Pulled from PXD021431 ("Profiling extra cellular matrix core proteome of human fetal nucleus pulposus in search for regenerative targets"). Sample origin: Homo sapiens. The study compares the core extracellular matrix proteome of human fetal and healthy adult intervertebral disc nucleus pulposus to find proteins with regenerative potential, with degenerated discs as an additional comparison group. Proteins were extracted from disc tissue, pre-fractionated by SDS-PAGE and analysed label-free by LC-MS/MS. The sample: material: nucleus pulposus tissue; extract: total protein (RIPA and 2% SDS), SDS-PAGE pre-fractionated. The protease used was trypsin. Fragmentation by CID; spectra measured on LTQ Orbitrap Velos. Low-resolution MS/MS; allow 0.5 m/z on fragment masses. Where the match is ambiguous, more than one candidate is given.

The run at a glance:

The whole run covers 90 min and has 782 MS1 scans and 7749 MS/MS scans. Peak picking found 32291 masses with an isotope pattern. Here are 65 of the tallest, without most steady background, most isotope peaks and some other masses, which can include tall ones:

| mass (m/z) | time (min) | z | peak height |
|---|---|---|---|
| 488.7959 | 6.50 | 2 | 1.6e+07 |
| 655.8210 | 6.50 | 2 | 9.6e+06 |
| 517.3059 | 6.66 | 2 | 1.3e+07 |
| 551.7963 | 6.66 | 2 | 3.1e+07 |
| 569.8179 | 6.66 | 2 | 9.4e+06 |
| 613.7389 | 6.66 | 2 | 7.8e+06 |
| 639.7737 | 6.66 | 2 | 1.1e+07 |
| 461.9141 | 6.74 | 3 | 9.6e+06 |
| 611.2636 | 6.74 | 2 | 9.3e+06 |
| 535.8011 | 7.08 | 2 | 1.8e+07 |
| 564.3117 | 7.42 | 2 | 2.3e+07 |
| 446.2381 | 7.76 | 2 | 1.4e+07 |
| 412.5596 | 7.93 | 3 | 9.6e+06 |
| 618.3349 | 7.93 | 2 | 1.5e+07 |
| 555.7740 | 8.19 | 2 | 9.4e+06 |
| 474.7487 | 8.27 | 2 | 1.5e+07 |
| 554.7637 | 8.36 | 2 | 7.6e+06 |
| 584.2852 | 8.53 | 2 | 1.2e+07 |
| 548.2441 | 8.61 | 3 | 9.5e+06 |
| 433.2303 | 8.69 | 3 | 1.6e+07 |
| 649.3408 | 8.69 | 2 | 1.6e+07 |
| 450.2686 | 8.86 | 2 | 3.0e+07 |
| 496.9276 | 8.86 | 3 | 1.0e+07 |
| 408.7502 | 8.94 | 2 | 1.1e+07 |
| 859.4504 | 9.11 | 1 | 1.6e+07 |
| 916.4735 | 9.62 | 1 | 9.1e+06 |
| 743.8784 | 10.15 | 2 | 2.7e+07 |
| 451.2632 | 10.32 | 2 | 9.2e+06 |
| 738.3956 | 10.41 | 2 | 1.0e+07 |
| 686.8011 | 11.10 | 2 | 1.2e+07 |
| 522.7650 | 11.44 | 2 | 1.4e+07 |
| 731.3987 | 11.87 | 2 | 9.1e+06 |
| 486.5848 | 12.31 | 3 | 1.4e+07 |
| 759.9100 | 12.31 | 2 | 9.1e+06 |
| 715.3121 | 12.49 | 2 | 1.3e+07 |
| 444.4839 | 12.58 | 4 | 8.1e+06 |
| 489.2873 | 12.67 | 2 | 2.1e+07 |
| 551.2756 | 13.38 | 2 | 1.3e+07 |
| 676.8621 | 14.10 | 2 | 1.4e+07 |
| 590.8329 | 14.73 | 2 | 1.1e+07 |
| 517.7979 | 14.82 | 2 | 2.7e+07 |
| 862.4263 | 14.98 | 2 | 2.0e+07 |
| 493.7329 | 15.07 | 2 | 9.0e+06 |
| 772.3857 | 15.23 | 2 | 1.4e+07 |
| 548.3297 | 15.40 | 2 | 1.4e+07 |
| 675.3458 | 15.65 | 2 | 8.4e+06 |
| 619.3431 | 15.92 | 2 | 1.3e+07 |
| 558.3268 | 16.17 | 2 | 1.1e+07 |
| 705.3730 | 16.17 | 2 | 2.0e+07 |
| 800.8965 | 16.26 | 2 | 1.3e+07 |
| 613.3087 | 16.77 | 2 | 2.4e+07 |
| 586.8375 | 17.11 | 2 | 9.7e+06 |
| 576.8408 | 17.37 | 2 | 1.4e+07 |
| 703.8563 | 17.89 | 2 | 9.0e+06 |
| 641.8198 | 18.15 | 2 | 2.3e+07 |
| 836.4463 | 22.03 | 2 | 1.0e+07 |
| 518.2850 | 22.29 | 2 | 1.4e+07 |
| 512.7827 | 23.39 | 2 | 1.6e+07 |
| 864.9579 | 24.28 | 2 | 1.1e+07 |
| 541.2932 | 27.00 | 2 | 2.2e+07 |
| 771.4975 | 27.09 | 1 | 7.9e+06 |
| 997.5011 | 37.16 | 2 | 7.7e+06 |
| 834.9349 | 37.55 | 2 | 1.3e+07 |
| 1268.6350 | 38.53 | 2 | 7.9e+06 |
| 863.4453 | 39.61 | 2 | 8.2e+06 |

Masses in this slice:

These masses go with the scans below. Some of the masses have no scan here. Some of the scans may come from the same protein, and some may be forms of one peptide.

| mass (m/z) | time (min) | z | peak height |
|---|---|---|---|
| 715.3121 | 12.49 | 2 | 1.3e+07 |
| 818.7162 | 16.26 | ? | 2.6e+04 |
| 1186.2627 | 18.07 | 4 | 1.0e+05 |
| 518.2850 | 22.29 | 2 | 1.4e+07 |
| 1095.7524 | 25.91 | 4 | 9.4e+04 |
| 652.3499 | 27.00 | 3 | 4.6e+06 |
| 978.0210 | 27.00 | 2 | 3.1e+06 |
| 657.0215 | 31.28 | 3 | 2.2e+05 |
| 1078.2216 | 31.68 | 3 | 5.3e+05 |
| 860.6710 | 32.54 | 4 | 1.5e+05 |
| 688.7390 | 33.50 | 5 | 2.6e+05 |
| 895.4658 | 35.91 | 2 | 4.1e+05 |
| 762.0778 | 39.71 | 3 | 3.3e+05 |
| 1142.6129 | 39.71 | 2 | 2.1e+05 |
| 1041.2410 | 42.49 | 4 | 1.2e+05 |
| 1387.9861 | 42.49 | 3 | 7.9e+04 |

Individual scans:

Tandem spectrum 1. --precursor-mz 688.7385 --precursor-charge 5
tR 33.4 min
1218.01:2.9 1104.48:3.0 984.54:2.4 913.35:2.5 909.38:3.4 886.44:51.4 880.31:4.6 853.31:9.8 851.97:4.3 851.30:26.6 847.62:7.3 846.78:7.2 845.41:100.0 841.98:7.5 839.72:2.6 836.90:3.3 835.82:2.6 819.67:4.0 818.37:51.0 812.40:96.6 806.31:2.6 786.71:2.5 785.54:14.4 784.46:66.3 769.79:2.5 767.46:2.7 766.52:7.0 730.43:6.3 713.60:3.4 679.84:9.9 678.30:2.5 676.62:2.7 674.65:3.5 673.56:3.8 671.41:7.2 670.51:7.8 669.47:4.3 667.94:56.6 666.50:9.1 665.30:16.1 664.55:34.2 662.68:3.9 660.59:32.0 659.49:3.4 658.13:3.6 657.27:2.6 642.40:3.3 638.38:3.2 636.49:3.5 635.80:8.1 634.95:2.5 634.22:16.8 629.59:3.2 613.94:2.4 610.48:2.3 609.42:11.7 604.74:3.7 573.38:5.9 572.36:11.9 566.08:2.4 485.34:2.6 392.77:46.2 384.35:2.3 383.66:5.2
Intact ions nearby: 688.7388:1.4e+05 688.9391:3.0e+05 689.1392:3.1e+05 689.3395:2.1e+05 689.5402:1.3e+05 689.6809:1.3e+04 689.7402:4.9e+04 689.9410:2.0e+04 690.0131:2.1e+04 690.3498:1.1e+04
Explained peaks: -
Suggested sequence: unassigned

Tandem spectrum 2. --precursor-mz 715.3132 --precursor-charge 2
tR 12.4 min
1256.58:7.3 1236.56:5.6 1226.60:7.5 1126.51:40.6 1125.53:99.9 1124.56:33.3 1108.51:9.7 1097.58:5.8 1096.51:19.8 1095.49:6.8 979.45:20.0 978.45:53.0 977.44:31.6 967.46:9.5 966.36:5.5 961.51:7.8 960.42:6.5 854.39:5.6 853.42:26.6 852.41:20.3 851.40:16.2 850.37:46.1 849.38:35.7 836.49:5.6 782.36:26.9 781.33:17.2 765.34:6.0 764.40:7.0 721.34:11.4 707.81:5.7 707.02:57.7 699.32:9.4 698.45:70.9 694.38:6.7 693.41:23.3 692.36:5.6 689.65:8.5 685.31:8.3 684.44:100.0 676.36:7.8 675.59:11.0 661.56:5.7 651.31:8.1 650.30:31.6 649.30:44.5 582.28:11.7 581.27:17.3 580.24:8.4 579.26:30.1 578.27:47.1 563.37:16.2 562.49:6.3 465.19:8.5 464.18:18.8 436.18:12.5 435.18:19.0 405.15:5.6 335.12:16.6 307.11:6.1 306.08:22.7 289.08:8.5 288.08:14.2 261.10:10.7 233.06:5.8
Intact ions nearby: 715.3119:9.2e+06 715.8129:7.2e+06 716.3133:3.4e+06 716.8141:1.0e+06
Explained peaks:
y2: 335.12
y3: 464.18
y4: 578.27
y5: 649.30
y7: 849.38
y8: 977.44
y9: 1124.56
b2: 306.08
b4: 581.27
b6: 781.33
b7: 852.41
b8: 966.36
b9: 1095.49
y8-NH3: 960.42
b2-H2O: 288.08
b3-H2O: 435.18
b4-H2O: 563.37
b5-H2O: 692.36
b6-NH3: 764.40
Suggested sequence: (cam)-FTFQEAANEC(cam)R
Chance of being right: 65%
Alternative assignments: another sequence or form [35%]

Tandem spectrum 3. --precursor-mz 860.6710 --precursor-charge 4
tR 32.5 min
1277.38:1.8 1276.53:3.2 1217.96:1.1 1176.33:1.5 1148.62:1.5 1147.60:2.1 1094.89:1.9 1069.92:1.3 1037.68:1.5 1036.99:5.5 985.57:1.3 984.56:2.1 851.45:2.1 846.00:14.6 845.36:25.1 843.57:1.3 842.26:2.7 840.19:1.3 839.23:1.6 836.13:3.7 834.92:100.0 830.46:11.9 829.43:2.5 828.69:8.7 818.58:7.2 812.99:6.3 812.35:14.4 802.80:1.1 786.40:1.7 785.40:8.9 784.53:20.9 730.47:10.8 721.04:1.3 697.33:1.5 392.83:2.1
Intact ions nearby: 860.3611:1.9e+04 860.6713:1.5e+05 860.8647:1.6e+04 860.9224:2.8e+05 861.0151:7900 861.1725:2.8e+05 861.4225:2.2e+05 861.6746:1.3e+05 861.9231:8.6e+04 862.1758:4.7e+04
Explained peaks:
y6: 784.53
y6++: 392.83
y8: 984.56
b8: 851.45
y6 M+1: 785.40
y8 M+1: 985.57
Suggested sequence: (cam)-KVPDGLPSALEQLYMEHNNVYTVPDSYFR
Chance of being right: 20%
Alternative assignments: KVPDGLPSALEQLYMEH(cam)NNVYTVPDSYFR [10%]; another sequence or form [70%]
The doubt is over which residue is modified.

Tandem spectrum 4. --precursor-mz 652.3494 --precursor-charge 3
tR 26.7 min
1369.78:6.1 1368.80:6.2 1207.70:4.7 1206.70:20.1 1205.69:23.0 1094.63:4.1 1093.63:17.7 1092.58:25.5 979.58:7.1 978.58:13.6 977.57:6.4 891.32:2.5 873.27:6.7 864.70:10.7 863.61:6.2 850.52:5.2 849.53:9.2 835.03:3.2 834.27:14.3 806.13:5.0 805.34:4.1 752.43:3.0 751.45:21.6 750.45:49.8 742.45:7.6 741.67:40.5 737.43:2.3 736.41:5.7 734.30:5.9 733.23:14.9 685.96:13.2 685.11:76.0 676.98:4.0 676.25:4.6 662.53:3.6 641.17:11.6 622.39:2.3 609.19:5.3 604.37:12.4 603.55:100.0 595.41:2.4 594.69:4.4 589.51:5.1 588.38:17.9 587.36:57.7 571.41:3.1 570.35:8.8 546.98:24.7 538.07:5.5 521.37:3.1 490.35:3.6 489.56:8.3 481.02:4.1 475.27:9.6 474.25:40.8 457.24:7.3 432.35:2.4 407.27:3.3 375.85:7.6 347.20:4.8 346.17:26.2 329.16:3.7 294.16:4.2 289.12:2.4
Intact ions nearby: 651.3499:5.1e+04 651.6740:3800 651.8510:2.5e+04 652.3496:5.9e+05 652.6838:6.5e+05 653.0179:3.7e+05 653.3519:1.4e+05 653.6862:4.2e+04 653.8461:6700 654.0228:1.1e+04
Explained peaks:
y2: 289.12
y3: 346.17
y4: 474.25
y5: 587.36
y5++: 294.16
y6: 750.45
y6++: 375.85
y7: 863.61
y7++: 432.35
y8: 977.57
y8++: 489.56
b4: 407.27
b5: 521.37
b6: 622.39
b7: 736.41
b8: 849.53
b9: 978.58
b10: 1092.58
b10++: 546.98
b11: 1205.69
b11++: 603.55
b12: 1368.80
b12++: 685.11
b13++: 741.67
b15++: 834.27
y3-NH3: 329.16
y4-NH3: 457.24
y5-NH3: 570.35
y4 M+1: 475.27
y5-NH3 M+1: 571.41
y5 M+1: 588.38
b7 M+1: 737.43
y6 M+1: 751.45
b8 M+1: 850.52
b9 M+1: 979.58
b10 M+1: 1093.63
b11 M+1: 1206.70
b12 M+1: 1369.78
Suggested sequence: IPPVNTNLENLYLQGNR
Chance of being right: 99%

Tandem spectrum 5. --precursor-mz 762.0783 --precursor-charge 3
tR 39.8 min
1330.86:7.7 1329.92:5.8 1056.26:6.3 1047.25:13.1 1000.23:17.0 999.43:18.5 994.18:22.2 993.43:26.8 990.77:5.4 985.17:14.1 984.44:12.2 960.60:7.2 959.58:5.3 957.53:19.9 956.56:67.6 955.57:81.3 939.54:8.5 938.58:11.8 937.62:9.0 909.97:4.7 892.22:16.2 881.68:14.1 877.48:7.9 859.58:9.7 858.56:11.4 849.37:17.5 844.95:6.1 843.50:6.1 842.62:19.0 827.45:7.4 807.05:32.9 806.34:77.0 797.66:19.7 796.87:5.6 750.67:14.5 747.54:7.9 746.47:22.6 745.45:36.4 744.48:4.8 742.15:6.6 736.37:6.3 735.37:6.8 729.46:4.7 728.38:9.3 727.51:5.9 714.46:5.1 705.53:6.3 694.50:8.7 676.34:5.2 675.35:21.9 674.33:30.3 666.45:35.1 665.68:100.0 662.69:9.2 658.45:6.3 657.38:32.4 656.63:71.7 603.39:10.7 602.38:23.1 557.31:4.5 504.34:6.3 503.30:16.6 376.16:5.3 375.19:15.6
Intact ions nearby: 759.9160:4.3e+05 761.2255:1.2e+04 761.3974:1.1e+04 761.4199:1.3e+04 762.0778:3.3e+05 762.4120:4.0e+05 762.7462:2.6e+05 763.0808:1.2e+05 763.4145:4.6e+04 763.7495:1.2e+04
Explained peaks:
y3: 375.19
y4: 503.30
y5: 602.38
y6: 745.45
y7: 858.56
y8: 959.58
y12++: 665.68
y15++: 806.34
y18++: 993.43
b6: 674.33
b19++: 999.43
y6-H2O: 727.51
y6-NH3: 728.38
b9-H2O: 937.62
b9-NH3: 938.58
b9 or b18++: 955.57
y3 M+1: 376.16
y4 M+1: 504.34
y5 M+1: 603.39
y6-NH3 M+1: 729.46
y6 M+1: 746.47
b9-NH3 M+1: 939.54
Suggested sequence: VSLPNYPAIPSDATLE(me)VQSLR
Chance of being right: 90%

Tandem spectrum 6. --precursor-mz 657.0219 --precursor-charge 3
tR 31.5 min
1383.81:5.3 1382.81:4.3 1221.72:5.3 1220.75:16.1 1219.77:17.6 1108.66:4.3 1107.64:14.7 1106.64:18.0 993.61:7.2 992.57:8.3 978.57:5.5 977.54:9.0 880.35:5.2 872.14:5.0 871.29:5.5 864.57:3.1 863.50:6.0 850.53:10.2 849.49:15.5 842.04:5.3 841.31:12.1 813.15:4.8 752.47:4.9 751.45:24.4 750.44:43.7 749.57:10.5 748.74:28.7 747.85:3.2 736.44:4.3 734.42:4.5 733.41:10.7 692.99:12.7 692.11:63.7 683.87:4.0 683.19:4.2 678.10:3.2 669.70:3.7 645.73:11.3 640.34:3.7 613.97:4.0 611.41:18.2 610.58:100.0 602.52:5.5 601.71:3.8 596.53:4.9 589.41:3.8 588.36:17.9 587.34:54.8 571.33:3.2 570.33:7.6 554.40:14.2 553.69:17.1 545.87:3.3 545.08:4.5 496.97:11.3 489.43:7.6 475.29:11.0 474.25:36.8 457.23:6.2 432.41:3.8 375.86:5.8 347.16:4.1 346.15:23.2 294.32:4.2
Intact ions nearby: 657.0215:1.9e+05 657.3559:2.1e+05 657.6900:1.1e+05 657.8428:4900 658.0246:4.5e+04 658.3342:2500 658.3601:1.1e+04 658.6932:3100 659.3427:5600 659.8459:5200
Relative to scan 4, this peptide measures about 14.02 Da heavier. Shared peaks include that scan's y5, y5++, y6, y6++, y7, y7++, y8 and y8++. Shifted by that mass, divided by the ion's charge: scan 4's b9 to 992.57, b10 to 1106.64, b10++ to 553.69, b11 to 1219.77, b11++ to 610.58.
Explained peaks:
y3: 346.15
y4: 474.25
y5: 587.34
y5++: 294.32
y6: 750.44
y6++: 375.86
y7: 863.50
y7++: 432.41
y8: 977.54
y8++: 489.43
b7: 736.44
b8: 849.49
b9: 992.57
b9++: 496.97
b10: 1106.64
b10++: 553.69
b11: 1219.77
b11++: 610.58
b12: 1382.81
b12++: 692.11
b13++: 748.74
b15++: 841.31
y4-NH3: 457.23
y5-NH3: 570.33
y6-NH3: 733.41
y4 M+1: 475.29
y5-NH3 M+1: 571.33
y5 M+1: 588.36
y6-NH3 M+1: 734.42
y6 M+1: 751.45
b8 M+1: 850.53
y7 M+1: 864.57
y8 M+1: 978.57
b10 M+1: 1107.64
b11 M+1: 1220.75
Suggested sequence: IPPVNTNLE(me)NLYLQGNR
Chance of being right: 90%

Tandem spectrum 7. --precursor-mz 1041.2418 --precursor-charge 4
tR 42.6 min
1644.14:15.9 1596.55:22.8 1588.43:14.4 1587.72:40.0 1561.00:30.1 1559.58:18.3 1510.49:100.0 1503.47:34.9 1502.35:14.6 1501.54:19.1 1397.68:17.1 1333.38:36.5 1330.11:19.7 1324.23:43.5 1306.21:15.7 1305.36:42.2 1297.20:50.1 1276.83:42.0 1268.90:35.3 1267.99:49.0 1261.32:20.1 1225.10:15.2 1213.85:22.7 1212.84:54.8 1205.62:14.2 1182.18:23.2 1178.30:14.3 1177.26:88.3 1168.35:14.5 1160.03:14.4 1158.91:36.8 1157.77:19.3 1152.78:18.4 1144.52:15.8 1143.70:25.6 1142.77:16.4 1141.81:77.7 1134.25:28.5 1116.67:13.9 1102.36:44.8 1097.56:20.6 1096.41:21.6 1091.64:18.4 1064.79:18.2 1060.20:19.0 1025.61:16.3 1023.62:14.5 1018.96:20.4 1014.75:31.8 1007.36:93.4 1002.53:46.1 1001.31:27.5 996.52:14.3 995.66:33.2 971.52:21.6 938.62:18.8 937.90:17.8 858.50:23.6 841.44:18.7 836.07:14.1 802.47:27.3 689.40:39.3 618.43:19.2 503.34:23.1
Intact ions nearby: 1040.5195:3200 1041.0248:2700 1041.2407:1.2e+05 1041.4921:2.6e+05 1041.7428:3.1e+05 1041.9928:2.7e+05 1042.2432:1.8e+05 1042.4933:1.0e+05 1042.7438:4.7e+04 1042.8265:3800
Explained peaks:
y4: 503.34
y5: 618.43
y6: 689.40
y7: 802.47
y10: 1116.67
y14++: 836.07
y17++: 995.66
y18++: 1060.20
y19++: 1141.81
y20++: 1177.26
y21++: 1212.84
y22++: 1276.83
y23++: 1333.38
y26++: 1510.49
y26+++: 1007.36
y27++: 1561.00
y28++: 1596.55
y28+++: 1064.79
y29+++: 1102.36
b8: 858.50
b9: 971.52
b11: 1143.70
b28++: 1559.58
b29++: 1587.72
b8-NH3: 841.44
b10-NH3: 1025.61
b11 M+1: 1144.52
Suggested sequence: AC(cam)LQNSAIIATPEQLQAAYEDGFHQC(pam)DAGWLADQTVR
Chance of being right: 65%
Alternative assignments: another sequence or form [35%]

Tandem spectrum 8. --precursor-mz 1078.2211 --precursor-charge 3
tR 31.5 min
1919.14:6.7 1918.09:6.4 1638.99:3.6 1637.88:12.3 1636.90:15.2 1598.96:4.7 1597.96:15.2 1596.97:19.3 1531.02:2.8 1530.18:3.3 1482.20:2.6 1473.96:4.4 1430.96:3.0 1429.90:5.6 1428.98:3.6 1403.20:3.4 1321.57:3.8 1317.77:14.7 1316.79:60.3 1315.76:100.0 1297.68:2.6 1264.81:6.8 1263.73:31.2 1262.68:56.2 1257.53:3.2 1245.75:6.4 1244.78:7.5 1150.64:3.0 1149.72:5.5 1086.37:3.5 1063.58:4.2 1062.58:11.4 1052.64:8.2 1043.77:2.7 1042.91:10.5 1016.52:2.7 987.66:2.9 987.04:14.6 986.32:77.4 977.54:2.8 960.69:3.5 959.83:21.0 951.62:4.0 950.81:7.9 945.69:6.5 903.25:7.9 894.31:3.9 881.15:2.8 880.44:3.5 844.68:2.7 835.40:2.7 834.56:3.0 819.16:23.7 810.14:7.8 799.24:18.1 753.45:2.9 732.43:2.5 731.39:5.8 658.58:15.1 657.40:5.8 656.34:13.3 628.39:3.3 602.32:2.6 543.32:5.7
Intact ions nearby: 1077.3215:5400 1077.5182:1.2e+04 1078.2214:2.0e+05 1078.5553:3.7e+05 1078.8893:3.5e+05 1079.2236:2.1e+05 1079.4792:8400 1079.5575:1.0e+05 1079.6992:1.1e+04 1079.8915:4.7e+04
Explained peaks:
y5: 602.32
y6: 731.39
y7: 844.68
y8: 945.69
y9: 1016.52
y12: 1315.76
y12++: 658.58
y13: 1428.98
y15: 1596.97
y15++: 799.24
y16++: 880.44
y18++: 986.32
y20++: 1086.37
b9: 1062.58
b10: 1149.72
b11: 1262.68
b14: 1636.90
b14++: 819.16
b16++: 903.25
b17: 1918.09
b17++: 959.83
y12-H2O: 1297.68
b11-H2O: 1244.78
y19++ or b19-H2O++: 1042.91
y6 M+1: 732.43
b9 M+1: 1063.58
b10 M+1: 1150.64
b11 M+1: 1263.73
y12 M+1: 1316.79
y15 M+1: 1597.96
b14 M+1: 1637.88
b17 M+1: 1919.14
Suggested sequence: (cam)-VNSAYQDKVSLPNYPAIPSDATLEVQSLR
Chance of being right: 60%
Alternative assignments: another sequence or form [40%]

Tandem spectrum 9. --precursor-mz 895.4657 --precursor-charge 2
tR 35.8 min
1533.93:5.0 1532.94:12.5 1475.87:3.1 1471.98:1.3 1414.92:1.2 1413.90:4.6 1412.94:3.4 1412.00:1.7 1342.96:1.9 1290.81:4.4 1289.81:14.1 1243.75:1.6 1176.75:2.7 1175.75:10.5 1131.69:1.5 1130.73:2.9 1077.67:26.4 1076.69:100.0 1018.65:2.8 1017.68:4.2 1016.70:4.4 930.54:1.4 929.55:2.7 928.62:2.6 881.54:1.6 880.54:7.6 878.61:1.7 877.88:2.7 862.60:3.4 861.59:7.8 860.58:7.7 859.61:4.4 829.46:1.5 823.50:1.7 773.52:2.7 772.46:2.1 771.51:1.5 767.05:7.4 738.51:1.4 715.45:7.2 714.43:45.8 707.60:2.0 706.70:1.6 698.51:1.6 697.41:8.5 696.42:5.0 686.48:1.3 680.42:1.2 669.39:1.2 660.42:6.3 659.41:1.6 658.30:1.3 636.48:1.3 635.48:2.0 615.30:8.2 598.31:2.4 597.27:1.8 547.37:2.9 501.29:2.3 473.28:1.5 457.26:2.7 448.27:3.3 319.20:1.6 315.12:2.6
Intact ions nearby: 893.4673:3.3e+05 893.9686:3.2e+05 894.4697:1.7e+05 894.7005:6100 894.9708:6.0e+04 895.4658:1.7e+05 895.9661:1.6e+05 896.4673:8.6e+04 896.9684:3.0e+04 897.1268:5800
Explained peaks:
y4: 448.27
y5: 547.37
y6: 660.42
y7: 823.50
y8: 880.54
y10: 1076.69
y11: 1175.75
y12: 1289.81
y13: 1475.87
y14: 1532.94
y14++: 767.05
b3: 315.12
b4: 501.29
b5: 615.30
b6: 714.43
b10: 1130.73
b11: 1243.75
b5-NH3: 598.31
b6-H2O: 696.42
b6-NH3: 697.41
b6-NH3 M+1: 698.51
b6 M+1: 715.45
y8 M+1: 881.54
y10 M+1: 1077.67
b10 M+1: 1131.69
y11 M+1: 1176.75
y12 M+1: 1290.81
y14 M+1: 1533.93
Suggested sequence: (cam)-TVGWNVPVGYLVESGR
Chance of being right: 65%
Alternative assignments: another sequence or form [35%]

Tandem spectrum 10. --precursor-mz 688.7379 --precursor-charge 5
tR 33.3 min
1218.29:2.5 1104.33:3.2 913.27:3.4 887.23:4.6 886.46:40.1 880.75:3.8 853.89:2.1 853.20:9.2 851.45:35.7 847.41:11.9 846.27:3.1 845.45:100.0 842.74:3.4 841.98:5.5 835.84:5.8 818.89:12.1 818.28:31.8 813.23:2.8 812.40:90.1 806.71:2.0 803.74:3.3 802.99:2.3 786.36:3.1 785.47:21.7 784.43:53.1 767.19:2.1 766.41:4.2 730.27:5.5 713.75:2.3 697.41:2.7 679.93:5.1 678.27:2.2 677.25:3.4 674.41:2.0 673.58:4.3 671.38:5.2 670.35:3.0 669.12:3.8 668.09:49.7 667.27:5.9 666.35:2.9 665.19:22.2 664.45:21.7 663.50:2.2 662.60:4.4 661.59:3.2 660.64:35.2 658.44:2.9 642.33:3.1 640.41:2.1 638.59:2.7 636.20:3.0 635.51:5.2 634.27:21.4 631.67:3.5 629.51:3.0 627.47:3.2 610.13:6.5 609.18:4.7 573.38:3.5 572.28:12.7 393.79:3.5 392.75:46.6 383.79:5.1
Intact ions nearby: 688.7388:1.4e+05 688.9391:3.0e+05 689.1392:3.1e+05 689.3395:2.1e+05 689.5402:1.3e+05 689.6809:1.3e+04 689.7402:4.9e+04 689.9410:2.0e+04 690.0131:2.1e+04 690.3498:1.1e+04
Explained peaks: -
Suggested sequence: not identified

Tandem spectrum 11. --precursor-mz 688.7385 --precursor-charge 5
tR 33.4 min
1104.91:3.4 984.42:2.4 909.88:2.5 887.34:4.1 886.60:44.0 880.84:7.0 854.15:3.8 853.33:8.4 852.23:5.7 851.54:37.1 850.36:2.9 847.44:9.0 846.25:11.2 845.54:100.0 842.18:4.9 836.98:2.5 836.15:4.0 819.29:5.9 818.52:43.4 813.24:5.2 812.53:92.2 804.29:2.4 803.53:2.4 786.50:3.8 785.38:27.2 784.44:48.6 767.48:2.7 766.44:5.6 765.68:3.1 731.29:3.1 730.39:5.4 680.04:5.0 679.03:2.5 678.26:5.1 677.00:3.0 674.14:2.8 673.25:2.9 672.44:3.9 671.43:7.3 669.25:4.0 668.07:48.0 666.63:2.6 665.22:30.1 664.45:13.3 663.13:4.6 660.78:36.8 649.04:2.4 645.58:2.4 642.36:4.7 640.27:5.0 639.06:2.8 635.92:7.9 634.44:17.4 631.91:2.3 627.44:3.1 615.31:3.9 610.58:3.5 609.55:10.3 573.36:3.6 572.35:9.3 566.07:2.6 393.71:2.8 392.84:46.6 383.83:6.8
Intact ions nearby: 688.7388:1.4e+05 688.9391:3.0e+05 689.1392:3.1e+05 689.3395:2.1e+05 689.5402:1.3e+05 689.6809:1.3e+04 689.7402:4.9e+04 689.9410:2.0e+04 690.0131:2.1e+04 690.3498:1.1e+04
Explained peaks: -
Suggested sequence: no confident match

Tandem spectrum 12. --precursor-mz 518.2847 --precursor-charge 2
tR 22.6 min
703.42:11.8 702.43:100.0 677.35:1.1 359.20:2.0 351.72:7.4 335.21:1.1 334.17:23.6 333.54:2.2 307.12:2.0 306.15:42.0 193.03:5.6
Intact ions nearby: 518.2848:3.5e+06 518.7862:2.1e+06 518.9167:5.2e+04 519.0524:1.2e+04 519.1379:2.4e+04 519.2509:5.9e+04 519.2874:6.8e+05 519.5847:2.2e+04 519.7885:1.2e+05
Explained peaks:
y3: 359.20
y6: 702.43
y6++: 351.72
b2: 334.17
b5: 677.35
a1: 193.03
a2: 306.15
y6 M+1: 703.42
Suggested sequence: (cam)-YLPFVPSR
Chance of being right: 35%
Alternative assignments: another sequence or form [65%]

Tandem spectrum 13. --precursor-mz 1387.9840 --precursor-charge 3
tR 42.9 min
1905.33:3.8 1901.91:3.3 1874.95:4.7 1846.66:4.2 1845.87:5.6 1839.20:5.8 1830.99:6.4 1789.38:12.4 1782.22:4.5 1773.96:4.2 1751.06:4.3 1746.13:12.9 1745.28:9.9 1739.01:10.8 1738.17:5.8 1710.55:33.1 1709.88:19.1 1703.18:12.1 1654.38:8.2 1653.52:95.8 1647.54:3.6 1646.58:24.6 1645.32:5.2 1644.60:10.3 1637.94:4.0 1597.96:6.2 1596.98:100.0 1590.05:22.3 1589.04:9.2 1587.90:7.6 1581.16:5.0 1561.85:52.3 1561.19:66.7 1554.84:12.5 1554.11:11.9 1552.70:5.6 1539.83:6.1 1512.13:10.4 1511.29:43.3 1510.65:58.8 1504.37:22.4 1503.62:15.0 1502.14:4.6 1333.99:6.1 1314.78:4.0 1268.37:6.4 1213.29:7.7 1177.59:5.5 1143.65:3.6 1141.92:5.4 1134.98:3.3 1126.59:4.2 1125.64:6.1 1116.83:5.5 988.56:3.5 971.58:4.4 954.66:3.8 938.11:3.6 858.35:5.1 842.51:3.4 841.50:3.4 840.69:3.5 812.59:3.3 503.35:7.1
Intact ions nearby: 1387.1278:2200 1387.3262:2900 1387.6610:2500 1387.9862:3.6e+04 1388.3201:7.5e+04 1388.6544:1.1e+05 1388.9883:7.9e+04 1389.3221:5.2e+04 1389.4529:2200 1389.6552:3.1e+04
Explained peaks: -
Suggested sequence: not identified

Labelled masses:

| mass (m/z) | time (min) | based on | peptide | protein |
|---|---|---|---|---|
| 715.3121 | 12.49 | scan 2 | (cam)-FTFQEAANEC(cam)R (uncertain) | ACAN, if the peptide is right |
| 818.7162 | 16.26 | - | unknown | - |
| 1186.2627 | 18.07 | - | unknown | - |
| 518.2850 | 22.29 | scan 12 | (cam)-YLPFVPSR (only a guess) | FMOD, if the peptide is right |
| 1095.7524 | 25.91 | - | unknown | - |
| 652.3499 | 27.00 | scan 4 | IPPVNTNLENLYLQGNR | FMOD |
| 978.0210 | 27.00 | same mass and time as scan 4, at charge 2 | IPPVNTNLENLYLQGNR | FMOD |
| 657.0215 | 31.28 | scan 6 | IPPVNTNLE(me)NLYLQGNR | FMOD |
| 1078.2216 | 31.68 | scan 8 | (cam)-VNSAYQDKVSLPNYPAIPSDATLEVQSLR (uncertain) | ACAN, if the peptide is right |
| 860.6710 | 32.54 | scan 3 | (cam)-KVPDGLPSALEQLYMEHNNVYTVPDSYFR (only a guess) | FMOD, if the peptide is right |
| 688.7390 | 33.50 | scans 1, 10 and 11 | unknown | - |
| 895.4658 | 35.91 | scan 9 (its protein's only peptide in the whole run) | (cam)-TVGWNVPVGYLVESGR (uncertain) | MELTF, if the peptide is right (rests on one peptide) |
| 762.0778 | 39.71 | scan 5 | VSLPNYPAIPSDATLE(me)VQSLR | ACAN |
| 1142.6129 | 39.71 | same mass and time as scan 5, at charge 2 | VSLPNYPAIPSDATLE(me)VQSLR | ACAN |
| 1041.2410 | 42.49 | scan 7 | AC(cam)LQNSAIIATPEQLQAAYEDGFHQC(pam)DAGWLADQTVR (uncertain) | ACAN, if the peptide is right |
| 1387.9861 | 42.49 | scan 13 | unknown | - |